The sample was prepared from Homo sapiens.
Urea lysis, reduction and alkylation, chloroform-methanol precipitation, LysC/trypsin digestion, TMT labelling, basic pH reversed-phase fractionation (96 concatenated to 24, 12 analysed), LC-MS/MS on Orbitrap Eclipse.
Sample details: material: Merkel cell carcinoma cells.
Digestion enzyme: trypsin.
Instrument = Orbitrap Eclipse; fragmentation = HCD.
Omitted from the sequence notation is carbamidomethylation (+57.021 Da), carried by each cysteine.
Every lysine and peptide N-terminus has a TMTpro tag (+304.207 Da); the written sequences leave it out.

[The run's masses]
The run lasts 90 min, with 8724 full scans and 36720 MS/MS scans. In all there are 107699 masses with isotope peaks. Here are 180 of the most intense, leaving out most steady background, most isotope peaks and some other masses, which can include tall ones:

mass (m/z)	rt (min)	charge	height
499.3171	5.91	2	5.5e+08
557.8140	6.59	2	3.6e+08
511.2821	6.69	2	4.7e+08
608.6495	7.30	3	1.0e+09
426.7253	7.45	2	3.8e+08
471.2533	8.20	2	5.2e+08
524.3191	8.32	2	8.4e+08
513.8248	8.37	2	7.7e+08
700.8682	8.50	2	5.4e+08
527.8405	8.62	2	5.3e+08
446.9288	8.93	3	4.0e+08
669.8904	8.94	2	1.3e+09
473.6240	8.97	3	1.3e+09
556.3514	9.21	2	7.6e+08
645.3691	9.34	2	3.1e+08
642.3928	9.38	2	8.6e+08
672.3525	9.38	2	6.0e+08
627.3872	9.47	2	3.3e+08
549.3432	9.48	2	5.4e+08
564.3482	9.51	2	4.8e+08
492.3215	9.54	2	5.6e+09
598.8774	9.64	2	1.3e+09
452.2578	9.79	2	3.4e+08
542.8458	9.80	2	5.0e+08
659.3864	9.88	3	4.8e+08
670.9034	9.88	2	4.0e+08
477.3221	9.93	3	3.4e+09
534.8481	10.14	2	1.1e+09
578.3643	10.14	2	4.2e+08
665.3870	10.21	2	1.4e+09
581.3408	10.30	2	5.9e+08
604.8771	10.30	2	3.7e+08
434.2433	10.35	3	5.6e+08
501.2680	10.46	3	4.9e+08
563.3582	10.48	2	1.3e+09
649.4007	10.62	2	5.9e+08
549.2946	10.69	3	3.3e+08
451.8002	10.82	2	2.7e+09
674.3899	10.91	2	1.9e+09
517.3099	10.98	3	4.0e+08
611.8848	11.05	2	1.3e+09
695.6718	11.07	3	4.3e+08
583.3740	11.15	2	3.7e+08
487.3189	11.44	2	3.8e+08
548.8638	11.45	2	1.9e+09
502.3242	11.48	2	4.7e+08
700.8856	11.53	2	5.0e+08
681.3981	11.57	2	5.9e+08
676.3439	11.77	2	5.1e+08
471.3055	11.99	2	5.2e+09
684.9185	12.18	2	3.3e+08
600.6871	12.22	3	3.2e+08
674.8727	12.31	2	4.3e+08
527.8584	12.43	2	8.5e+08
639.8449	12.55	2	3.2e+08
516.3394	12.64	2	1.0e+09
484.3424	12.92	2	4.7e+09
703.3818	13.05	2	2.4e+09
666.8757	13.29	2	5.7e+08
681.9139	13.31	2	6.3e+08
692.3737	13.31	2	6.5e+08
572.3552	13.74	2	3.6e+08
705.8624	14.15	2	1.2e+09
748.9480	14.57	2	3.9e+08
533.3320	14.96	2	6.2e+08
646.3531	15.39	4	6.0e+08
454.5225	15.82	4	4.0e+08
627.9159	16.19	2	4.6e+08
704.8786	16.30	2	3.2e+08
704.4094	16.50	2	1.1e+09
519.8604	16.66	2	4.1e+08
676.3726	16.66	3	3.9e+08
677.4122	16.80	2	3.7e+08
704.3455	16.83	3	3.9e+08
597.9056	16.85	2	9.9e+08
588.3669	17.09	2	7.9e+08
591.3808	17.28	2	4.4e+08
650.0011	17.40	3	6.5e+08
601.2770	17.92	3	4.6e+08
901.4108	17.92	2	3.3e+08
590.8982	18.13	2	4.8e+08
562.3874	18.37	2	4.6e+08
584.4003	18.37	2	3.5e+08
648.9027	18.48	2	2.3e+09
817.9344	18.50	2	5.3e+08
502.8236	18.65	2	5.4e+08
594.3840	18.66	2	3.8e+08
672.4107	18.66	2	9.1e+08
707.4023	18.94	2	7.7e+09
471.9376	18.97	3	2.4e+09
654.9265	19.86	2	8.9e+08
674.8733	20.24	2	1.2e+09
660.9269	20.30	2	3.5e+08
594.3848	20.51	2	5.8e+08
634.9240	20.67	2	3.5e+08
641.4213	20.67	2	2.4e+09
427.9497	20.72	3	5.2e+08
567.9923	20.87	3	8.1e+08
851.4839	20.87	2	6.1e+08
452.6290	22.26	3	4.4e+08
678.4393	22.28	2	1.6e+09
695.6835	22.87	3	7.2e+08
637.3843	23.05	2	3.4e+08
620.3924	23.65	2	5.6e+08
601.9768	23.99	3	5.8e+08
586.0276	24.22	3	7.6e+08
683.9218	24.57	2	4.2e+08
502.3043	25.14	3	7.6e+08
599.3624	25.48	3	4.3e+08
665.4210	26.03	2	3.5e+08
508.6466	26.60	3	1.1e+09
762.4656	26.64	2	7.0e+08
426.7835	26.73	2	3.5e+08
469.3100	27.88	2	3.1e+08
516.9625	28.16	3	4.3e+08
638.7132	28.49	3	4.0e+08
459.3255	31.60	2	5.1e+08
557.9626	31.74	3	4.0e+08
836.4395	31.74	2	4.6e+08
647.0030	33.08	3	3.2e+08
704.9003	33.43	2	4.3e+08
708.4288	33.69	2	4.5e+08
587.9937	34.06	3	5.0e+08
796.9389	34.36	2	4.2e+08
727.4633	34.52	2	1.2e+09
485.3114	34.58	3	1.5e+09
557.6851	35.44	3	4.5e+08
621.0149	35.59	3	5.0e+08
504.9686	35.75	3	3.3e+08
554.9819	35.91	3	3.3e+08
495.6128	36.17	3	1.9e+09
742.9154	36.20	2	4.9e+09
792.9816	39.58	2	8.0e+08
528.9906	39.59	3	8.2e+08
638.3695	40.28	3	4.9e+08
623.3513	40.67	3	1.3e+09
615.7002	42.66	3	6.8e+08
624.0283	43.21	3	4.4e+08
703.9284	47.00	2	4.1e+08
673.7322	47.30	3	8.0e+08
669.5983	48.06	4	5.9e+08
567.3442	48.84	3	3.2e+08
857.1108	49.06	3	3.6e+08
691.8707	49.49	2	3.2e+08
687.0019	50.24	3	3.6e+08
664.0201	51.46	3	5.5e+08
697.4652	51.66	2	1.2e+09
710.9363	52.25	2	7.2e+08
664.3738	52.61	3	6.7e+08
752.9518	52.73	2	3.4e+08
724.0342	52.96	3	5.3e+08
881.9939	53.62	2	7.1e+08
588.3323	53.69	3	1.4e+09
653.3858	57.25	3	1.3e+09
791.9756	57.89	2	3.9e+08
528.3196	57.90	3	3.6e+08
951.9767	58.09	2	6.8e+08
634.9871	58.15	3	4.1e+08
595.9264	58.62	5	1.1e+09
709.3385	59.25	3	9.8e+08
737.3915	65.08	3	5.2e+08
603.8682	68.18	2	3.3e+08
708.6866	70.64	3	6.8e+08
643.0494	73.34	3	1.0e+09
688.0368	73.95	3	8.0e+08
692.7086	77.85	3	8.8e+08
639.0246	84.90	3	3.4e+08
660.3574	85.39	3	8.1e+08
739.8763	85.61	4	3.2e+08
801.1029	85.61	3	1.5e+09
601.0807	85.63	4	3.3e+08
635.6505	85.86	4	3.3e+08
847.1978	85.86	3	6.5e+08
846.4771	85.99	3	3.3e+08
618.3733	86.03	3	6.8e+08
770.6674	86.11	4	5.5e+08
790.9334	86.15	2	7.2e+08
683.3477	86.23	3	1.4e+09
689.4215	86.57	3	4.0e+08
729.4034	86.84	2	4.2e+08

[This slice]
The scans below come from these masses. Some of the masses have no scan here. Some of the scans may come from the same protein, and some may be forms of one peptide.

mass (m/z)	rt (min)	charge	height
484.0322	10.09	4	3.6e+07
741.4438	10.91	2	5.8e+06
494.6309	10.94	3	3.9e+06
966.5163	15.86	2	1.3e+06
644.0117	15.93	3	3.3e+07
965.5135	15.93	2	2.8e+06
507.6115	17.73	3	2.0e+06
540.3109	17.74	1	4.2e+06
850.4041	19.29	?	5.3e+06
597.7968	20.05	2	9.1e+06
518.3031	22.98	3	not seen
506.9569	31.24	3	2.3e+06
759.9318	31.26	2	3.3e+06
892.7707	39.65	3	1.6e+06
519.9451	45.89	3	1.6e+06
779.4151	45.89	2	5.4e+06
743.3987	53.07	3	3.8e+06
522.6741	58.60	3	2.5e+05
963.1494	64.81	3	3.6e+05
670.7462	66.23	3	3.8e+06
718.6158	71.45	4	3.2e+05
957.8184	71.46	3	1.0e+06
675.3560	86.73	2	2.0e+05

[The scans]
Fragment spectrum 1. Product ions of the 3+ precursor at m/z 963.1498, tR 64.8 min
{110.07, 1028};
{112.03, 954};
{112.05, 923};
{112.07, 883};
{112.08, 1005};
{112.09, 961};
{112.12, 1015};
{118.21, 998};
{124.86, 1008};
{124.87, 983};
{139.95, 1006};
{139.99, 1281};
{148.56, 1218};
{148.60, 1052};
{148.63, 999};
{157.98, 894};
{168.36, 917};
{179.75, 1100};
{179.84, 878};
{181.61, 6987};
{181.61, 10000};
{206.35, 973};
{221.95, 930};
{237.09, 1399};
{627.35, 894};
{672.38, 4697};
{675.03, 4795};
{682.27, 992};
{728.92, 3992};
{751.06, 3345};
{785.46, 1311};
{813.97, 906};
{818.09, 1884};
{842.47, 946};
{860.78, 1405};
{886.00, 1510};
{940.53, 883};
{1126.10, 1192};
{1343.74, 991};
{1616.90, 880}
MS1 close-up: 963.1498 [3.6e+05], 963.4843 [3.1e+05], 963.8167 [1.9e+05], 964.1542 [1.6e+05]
What it could be:
- ATRPEELLELLGGSHDLDSNQAAM[Oxidation] | 90%
Source protein: FAST kinase domain-containing protein 4 (TBRG4, Q969Z0)
Annotation: 672.38 (b9^2) | 728.92 (b10^2) | 886.00 (b14^2) | 237.09 (y2) | 785.46 (b11^2) | 1126.10 (b18^2) | 110.07 (immonium H) | 1343.74 (b9) | 112.09 (immonium R-NH3) | 842.47 (b13^2) | 813.97 (b12^2)

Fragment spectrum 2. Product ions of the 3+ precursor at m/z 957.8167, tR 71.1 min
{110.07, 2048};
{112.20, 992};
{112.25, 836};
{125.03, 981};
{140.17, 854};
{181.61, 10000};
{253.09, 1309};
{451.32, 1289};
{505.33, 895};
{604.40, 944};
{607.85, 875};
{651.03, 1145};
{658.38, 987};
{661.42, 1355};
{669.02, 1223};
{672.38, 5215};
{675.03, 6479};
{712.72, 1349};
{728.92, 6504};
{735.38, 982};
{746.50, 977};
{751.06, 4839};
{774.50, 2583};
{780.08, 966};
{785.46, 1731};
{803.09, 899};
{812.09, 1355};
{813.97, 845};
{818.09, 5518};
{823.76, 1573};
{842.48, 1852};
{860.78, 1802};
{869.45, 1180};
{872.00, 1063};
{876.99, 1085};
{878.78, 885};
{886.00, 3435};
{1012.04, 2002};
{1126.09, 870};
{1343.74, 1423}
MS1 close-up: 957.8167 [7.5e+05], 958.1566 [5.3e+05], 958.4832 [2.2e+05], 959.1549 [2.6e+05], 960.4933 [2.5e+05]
Relative to scan 1, the neutral mass is about 16.00 Da lighter. Shared peaks include scan 1's b9, b9^2, b10^2, b11^2, b12^2, b13^2, b14^2 and b18^2.
What it could be:
- ATRPEELLELLGGSHDLDSNQAAM | 90%
Source protein: FAST kinase domain-containing protein 4 (TBRG4, Q969Z0)
Annotation: 728.92 (b10^2) | 672.38 (b9^2) | 886.00 (b14^2) | 110.07 (immonium H) | 1012.04 (b16^2) | 842.48 (b13^2) | 785.46 (b11^2) | 1343.74 (b9) | 876.99 (b14-H2O^2) | 607.85 (b8^2) | 1126.09 (b18^2) | 813.97 (b12^2)

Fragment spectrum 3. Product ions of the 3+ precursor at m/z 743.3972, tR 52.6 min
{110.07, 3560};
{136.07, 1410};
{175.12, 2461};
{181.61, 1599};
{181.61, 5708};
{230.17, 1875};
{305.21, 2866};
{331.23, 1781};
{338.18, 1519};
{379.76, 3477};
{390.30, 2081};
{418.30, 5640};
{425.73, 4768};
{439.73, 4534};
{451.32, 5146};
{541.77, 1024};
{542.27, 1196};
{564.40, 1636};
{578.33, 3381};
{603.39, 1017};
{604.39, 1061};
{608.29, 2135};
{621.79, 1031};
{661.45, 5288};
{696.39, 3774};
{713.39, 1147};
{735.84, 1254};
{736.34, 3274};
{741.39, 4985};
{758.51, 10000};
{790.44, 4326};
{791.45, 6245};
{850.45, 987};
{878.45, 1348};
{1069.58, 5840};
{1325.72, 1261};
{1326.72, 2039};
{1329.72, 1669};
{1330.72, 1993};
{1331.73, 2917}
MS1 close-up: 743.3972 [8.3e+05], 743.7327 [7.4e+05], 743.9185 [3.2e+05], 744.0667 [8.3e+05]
What it could be:
- LCYHFGCLDPPLK | 99%
Source protein: PHD finger protein 14 (PHF14, O94880)
Annotation: 758.51 (y4) | 418.30 (b1) | 661.45 (y3) | 451.32 (y1) | 741.39 (b3) | 439.73 (b4^2) | 110.07 (immonium H) | 379.76 (y4^2) | 578.33 (b2) | 305.21 (cleaved tag) | 390.30 (a1) | 331.23 (y3^2) | 564.40 (y2) | 136.07 (immonium Y) | 878.45 (b4) | 735.84 (b9^2) | 542.27 (b6^2 M+1) | 713.39 (a3) | 621.79 (b7^2) | 541.77 (b6^2) | 850.45 (a4)

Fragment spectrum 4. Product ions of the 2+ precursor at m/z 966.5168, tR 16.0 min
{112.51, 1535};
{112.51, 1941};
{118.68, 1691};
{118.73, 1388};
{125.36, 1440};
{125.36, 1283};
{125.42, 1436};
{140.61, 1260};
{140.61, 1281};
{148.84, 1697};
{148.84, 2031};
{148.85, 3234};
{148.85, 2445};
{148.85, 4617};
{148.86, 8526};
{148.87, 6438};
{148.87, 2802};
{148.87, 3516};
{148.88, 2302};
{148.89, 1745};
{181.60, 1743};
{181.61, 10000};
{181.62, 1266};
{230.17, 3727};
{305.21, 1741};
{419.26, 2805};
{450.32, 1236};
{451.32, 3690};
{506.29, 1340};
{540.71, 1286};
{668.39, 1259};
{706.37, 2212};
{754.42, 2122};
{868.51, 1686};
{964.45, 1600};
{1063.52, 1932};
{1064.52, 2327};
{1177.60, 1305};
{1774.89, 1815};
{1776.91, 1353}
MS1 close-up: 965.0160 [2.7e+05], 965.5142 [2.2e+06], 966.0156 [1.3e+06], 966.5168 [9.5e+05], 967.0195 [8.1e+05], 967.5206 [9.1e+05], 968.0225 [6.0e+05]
What it could be:
- NSAEEEVLSSEK isolated at M+2 | 99%
Source protein: PHD finger protein 14 (PHF14, O94880)
Annotation: 451.32 (y1) | 419.26 (b1) | 1064.52 (b7 M+1) | 706.37 (b4) | 754.42 (y4) | 1063.52 (b7) | 305.21 (cleaved tag) | 964.45 (b6) | 506.29 (b2)

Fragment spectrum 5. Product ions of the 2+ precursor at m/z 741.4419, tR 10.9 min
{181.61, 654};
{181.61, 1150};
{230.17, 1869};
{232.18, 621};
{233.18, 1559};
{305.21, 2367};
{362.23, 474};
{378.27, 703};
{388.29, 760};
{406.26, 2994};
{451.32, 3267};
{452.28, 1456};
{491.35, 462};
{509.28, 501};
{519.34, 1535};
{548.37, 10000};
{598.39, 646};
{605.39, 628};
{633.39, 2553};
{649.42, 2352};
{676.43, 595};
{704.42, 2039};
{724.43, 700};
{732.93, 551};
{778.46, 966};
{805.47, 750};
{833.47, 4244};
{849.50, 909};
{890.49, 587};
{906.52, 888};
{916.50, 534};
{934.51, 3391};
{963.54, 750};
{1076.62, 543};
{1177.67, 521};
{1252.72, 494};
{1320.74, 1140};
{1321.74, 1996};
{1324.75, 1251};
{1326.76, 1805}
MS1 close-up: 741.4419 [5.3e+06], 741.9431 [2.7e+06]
What it could be:
- TLNAETPK | 99%
Source protein: 7SK snRNA methylphosphate capping enzyme (MEPCE, Q7L2J0)
Annotation: 548.37 (y2) | 833.47 (b5) | 934.51 (b6) | 451.32 (y1) | 406.26 (b1) | 633.39 (b3) | 305.21 (cleaved tag) | 649.42 (y3) | 704.42 (b4) | 519.34 (b2) | 778.46 (y4) | 849.50 (y5) | 906.52 (a6) | 805.47 (a5) | 963.54 (y6) | 378.27 (a1) | 605.39 (a3) | 676.43 (a4) | 732.93 (precursor-NH3^2) | 1076.62 (y7) | 916.50 (b6-H2O) | 491.35 (a2)

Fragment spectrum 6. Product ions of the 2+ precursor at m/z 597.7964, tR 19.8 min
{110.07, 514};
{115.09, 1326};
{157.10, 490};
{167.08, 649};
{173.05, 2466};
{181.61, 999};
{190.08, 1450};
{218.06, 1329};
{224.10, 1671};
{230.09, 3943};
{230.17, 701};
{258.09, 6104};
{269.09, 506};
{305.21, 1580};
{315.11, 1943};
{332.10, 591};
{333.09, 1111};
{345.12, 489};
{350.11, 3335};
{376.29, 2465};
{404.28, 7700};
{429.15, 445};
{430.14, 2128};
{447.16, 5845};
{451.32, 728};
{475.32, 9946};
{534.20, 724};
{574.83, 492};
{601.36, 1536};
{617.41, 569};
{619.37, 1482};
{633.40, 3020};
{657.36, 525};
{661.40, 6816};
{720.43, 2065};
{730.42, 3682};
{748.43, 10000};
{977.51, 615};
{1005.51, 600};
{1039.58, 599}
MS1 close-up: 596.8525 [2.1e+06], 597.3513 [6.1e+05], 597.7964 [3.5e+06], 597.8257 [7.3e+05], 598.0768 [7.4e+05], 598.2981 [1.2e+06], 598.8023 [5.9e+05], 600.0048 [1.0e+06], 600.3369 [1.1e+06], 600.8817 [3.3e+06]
What it could be:
- VAWSPCGN | 99%
Source protein: Probable cytosolic iron-sulfur protein assembly protein CIAO1 (CIAO1, O76071)
Annotation: 748.43 (b4) | 475.32 (b2) | 404.28 (b1) | 661.40 (b3) | 258.09 (PC internal) | 447.16 (y4) | 230.09 (PC-CO internal) | 730.42 (b4-H2O) | 350.11 (y3) | 633.40 (a3) | 173.05 (y2-NH3) | 376.29 (a1) | 430.14 (y4-NH3) | 720.43 (a4) | 315.11 (PCG internal) | 305.21 (cleaved tag) | 190.08 (y2) | 218.06 (CG internal) | 333.09 (y3-NH3) | 534.20 (y5) | 977.51 (a6) | 1005.51 (b6) | 332.10 (y3-H2O) | 345.12 (SPC internal) | 429.15 (y4-H2O)

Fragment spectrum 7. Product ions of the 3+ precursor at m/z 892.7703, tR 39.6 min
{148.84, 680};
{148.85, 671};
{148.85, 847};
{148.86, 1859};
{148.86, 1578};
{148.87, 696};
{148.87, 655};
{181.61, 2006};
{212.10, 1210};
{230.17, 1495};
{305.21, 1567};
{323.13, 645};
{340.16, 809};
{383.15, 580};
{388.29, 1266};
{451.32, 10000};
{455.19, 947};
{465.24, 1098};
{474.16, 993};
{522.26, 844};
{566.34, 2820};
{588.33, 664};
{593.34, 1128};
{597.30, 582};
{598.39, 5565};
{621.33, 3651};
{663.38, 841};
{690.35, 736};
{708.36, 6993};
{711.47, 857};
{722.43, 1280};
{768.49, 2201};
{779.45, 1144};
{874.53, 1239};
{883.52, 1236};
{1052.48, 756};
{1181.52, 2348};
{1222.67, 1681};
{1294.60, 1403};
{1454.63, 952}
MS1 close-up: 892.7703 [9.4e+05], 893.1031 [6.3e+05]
What it could be:
- CGVSPSCELCPNQDGIFK | 99%
Source protein: PHD finger protein 14 (PHF14, O94880)
Annotation: 451.32 (y1) | 708.36 (b4) | 598.39 (y2) | 621.33 (b3) | 1181.52 (b8) | 768.49 (y4) | 1222.67 (y8) | 305.21 (cleaved tag) | 1294.60 (b9) | 883.52 (y5) | 212.10 (PN internal) | 593.34 (a3) | 465.24 (b1) | 474.16 (PSCE internal) | 1454.63 (b10) | 455.19 (PNQD internal) | 711.47 (y3) | 522.26 (b2) | 340.16 (PNQ internal) | 1052.48 (b7) | 690.35 (b4-H2O)

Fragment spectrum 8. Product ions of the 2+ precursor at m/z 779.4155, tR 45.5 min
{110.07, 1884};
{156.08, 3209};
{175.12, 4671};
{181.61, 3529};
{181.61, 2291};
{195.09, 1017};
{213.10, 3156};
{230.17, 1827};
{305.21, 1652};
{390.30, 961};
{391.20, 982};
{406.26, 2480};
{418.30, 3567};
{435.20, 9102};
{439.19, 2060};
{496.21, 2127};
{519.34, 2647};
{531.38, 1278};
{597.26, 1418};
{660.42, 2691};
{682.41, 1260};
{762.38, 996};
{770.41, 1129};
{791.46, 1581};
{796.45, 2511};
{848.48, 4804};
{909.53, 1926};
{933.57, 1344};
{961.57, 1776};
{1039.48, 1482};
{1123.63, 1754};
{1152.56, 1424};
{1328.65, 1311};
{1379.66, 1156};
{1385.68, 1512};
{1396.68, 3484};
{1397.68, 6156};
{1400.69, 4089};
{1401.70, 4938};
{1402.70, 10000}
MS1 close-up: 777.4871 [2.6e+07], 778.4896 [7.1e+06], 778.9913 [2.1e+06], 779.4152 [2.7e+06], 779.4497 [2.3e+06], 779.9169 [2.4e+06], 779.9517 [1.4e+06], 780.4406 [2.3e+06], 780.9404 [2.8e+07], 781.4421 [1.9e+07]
What it could be:
- TIYNLVDMER | 99%
Source protein: Integrator complex subunit 13 (INTS13, Q9NVM9)
Annotation: 435.20 (y3) | 175.12 (y1) | 519.34 (b2) | 796.45 (b4) | 406.26 (b1) | 909.53 (b5) | 1123.63 (b7) | 305.21 (cleaved tag) | 1039.48 (y8) | 1152.56 (y9) | 682.41 (b3) | 770.41 (precursor-H2O^2) | 762.38 (y6) | 391.20 (IYN internal)

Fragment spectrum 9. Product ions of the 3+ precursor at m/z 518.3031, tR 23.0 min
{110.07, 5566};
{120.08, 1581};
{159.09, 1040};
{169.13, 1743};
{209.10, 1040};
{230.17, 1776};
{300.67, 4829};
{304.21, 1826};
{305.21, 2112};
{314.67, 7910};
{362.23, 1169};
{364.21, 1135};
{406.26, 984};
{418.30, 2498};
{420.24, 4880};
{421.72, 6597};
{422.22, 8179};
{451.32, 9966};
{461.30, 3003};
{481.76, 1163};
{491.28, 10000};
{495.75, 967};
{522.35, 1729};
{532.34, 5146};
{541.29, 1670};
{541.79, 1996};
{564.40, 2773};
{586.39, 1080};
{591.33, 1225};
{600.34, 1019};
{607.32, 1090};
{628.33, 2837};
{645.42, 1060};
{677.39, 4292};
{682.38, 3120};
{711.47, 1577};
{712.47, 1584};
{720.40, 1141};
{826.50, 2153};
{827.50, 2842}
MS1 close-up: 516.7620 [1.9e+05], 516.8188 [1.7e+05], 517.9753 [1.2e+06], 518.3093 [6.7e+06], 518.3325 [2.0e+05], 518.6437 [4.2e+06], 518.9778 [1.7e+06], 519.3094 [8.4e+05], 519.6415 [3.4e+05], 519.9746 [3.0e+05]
What it could be:
- DAHVDFLK | 99%
Source protein: Integrator complex subunit 13 (INTS13, Q9NVM9)
Annotation: 491.28 (b2) | 451.32 (y1) | 314.67 (b3^2) | 421.72 (b5^2) | 110.07 (immonium H) | 420.24 (b1) | 628.33 (b3) | 564.40 (y2) | 826.50 (y4) | 305.21 (cleaved tag) | 120.08 (immonium F) | 711.47 (y3) | 364.21 (b4^2) | 209.10 (AH internal) | 600.34 (a3)

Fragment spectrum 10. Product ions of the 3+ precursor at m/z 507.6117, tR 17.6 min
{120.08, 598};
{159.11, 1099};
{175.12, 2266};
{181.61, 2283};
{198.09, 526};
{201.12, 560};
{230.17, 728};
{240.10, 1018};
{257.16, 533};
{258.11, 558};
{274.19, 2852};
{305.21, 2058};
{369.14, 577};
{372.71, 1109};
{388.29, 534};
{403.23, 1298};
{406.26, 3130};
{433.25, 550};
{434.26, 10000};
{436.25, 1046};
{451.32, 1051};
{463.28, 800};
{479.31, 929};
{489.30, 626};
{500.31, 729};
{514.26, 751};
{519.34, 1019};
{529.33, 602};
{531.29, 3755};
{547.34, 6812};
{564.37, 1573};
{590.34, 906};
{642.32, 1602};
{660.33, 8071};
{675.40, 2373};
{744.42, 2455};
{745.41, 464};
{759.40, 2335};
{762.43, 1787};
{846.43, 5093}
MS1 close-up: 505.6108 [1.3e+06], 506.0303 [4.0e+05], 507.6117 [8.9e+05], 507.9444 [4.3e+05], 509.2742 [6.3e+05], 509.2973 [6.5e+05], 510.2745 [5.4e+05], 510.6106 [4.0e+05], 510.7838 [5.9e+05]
What it could be:
- ELQSVEQEVR | 99%
Source protein: FAST kinase domain-containing protein 4 (TBRG4, Q969Z0)
Annotation: 434.26 (b1) | 660.33 (y5) | 547.34 (b2) | 846.43 (y7) | 531.29 (y4) | 406.26 (a1) | 274.19 (y2) | 744.42 (b4-H2O) | 675.40 (b3) | 759.40 (y6) | 175.12 (y1) | 305.21 (cleaved tag) | 762.43 (b4) | 642.32 (y5-H2O) | 403.23 (y3) | 519.34 (a2) | 240.10 (EQ-H2O internal) | 514.26 (y4-NH3) | 529.33 (b2-H2O) | 258.11 (EQ internal) | 257.16 (y2-NH3)

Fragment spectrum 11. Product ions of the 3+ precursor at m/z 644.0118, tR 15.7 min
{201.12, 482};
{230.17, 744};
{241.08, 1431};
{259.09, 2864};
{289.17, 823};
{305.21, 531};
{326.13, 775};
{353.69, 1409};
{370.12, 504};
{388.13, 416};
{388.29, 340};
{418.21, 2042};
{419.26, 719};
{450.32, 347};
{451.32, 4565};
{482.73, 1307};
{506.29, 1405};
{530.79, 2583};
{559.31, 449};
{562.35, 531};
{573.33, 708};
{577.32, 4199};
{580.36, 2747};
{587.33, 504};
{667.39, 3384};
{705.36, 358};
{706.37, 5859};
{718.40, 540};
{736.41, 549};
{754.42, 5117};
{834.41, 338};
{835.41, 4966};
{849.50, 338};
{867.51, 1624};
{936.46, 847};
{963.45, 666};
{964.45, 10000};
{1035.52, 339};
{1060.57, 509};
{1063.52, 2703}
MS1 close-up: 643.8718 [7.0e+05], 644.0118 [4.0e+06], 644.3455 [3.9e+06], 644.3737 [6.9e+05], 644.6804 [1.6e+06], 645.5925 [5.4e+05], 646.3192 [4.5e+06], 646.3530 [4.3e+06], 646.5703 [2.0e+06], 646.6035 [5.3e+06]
What it could be:
- NSAEEEVLSSEK | 99%
Source protein: PHD finger protein 14 (PHF14, O94880)
Annotation: 964.45 (b6) | 706.37 (b4) | 754.42 (y4) | 835.41 (b5) | 451.32 (y1) | 577.32 (b3) | 667.39 (y3) | 259.09 (EE internal) | 580.36 (y2) | 1063.52 (b7) | 867.51 (y5) | 241.08 (EE-H2O internal) | 506.29 (b2) | 936.46 (a6) | 419.26 (b1) | 736.41 (y4-H2O) | 562.35 (y2-H2O) | 305.21 (cleaved tag) | 370.12 (EEE-H2O internal) | 201.12 (LS internal) | 559.31 (b3-H2O) | 388.13 (EEE internal) | 1035.52 (a7) | 849.50 (y5-H2O)

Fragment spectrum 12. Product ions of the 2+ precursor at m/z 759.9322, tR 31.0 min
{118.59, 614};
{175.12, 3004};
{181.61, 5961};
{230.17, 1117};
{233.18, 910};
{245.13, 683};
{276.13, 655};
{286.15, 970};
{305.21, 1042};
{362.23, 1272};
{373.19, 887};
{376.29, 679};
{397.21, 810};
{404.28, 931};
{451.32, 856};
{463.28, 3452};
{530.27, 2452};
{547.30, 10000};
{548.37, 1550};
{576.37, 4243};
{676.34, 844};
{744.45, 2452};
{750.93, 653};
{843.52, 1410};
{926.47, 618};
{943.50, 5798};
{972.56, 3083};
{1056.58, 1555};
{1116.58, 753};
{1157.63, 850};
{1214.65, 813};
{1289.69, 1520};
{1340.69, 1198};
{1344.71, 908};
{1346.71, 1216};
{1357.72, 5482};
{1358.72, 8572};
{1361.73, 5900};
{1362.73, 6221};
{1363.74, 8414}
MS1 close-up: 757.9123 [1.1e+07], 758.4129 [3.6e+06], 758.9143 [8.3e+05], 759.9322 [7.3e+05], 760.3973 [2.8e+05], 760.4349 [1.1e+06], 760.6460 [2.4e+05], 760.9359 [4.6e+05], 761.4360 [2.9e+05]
What it could be:
- GTLPAVEPFQR | 99%
Source protein: DNA-directed RNA polymerases I and III subunit RPAC2 (POLR1D, P0DPB6)
Annotation: 547.30 (y4) | 943.50 (y8) | 576.37 (b3) | 463.28 (b2) | 972.56 (b7) | 175.12 (y1) | 530.27 (y4-NH3) | 744.45 (b5) | 1056.58 (y9) | 548.37 (a3) | 843.52 (b6) | 362.23 (b1) | 305.21 (cleaved tag) | 286.15 (y2-NH3) | 373.19 (PFQ internal) | 1157.63 (y10) | 676.34 (y5) | 397.21 (PAVE internal) | 245.13 (PF internal) | 276.13 (FQ internal) | 750.93 (precursor-H2O^2) | 926.47 (y8-NH3)

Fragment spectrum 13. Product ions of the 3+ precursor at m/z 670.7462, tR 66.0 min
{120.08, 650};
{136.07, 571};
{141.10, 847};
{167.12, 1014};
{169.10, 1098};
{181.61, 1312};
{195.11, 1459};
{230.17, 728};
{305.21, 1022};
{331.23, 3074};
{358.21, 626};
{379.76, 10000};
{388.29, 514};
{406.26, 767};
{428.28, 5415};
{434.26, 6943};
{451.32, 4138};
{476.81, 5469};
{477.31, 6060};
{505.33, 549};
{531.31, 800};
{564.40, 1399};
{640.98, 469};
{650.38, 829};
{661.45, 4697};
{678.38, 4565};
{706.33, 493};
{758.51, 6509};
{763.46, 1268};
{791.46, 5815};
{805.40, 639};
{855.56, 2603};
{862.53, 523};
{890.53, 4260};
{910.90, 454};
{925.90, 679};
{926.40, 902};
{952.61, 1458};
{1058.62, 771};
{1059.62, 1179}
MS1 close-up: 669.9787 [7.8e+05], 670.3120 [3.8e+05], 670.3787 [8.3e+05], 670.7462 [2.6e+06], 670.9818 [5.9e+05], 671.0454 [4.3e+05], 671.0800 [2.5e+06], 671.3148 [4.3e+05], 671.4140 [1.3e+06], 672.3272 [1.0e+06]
What it could be:
- EPFLVPAPPPPLK | 99%
Source protein: 7SK snRNA methylphosphate capping enzyme (MEPCE, Q7L2J0)
Annotation: 379.76 (y4^2) | 434.26 (b1) | 758.51 (y4) | 477.31 (y6^2 M+1) | 791.46 (b4) | 476.81 (y6^2) | 428.28 (y5^2) | 661.45 (y3) | 678.38 (b3) | 890.53 (b5) | 451.32 (y1) | 331.23 (y3^2) | 855.56 (y5) | 195.11 (PP internal) | 952.61 (y6) | 564.40 (y2) | 763.46 (a4) | 169.10 (PA internal) | 305.21 (cleaved tag) | 167.12 (PP-CO internal) | 141.10 (PA-CO internal) | 650.38 (a3) | 531.31 (b2) | 1058.62 (b7) | 406.26 (a1) | 120.08 (immonium F) | 358.21 (PFL internal) | 862.53 (a5)

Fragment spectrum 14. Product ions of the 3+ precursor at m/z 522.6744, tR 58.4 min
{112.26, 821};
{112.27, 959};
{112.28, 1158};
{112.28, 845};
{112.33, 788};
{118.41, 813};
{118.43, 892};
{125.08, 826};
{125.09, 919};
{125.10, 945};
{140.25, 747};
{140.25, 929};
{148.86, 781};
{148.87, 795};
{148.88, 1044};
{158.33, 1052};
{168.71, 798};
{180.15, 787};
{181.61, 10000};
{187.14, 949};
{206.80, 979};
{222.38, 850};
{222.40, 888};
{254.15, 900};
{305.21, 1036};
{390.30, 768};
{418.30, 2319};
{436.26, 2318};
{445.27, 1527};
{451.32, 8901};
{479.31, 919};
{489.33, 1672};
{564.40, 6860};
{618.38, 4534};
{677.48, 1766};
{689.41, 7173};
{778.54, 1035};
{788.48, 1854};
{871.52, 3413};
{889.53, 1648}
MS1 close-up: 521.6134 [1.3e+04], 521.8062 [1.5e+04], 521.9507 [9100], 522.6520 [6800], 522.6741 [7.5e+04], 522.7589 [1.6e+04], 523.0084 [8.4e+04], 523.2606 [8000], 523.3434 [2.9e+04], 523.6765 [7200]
What it could be:
- IAEAVTLIK | 99%
Source protein: Zinc finger BED domain-containing protein 5 (ZBED5, Q49AG3)
Annotation: 451.32 (y1) | 689.41 (b4) | 564.40 (y2) | 618.38 (b3) | 871.52 (b6-H2O) | 418.30 (b1) | 788.48 (b5) | 677.48 (y3) | 489.33 (b2) | 889.53 (b6) | 305.21 (cleaved tag) | 778.54 (y4) | 390.30 (a1)

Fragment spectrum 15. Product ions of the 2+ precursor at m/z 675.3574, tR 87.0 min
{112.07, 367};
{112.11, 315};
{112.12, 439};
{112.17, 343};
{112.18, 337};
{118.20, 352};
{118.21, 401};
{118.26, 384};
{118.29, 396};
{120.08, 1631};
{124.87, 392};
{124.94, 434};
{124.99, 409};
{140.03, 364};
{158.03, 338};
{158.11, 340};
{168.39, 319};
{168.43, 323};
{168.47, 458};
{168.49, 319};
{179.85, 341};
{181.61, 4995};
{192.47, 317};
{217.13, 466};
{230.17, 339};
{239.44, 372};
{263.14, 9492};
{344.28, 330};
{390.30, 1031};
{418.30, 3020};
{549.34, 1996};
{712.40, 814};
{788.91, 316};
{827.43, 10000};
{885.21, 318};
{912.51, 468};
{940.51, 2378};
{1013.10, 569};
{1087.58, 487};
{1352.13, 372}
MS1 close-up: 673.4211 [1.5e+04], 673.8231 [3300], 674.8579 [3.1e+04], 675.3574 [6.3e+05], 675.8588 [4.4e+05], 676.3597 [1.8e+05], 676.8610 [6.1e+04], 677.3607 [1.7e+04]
What it could be:
- IMYDIFPF | 99%
Source protein: Integrator complex subunit 13 (INTS13, Q9NVM9)
Annotation: 827.43 (b4) | 263.14 (y2) | 418.30 (b1) | 940.51 (b5) | 549.34 (b2) | 120.08 (immonium F) | 390.30 (a1) | 712.40 (b3) | 1087.58 (b6) | 912.51 (a5)

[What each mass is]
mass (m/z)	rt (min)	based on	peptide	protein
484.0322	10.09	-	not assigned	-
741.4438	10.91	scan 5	TLNAETPK	MEPCE
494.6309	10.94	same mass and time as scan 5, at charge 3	TLNAETPK	MEPCE
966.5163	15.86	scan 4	NSAEEEVLSSEK isolated at M+2	PHF14
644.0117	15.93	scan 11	NSAEEEVLSSEK	PHF14
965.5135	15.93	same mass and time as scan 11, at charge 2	NSAEEEVLSSEK	PHF14
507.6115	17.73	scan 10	ELQSVEQEVR	TBRG4
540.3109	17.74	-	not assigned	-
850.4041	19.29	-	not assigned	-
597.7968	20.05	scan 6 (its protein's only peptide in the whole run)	VAWSPCGN	CIAO1 (rests on one peptide)
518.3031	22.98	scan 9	DAHVDFLK	INTS13
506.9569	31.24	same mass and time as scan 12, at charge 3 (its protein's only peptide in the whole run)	GTLPAVEPFQR	POLR1D (rests on one peptide)
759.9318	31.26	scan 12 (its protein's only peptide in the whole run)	GTLPAVEPFQR	POLR1D (rests on one peptide)
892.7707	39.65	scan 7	CGVSPSCELCPNQDGIFK	PHF14
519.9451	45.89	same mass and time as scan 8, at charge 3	TIYNLVDMER	INTS13
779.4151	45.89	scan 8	TIYNLVDMER	INTS13
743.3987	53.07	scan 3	LCYHFGCLDPPLK	PHF14
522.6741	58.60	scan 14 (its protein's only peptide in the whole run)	IAEAVTLIK	ZBED5 (rests on one peptide)
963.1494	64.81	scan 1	ATRPEELLELLGGSHDLDSNQAAM[Oxidation]	TBRG4
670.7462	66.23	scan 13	EPFLVPAPPPPLK	MEPCE
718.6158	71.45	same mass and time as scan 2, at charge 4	ATRPEELLELLGGSHDLDSNQAAM	TBRG4
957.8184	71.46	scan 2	ATRPEELLELLGGSHDLDSNQAAM	TBRG4
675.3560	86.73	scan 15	IMYDIFPF	INTS13

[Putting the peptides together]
- Scans 1, 2 and 10: 2 peptides of FAST kinase domain-containing protein 4 (TBRG4, Q969Z0). These scans cover residues 79-102 and 164-173 of its 631 residues.
- Scans 3, 4, 7 and 11: 3 peptides of PHD finger protein 14 (PHF14, O94880). These scans cover residues 83-94, 379-396 and 891-903 of its 948 residues.
- Scans 5 and 13: 2 peptides of 7SK snRNA methylphosphate capping enzyme (MEPCE, Q7L2J0). These scans cover residues 9-21 and 208-215 of its 689 residues.
- Scans 8, 9 and 15: 3 peptides of Integrator complex subunit 13 (INTS13, Q9NVM9). These scans cover residues 65-72, 288-295 and 497-506 of its 706 residues.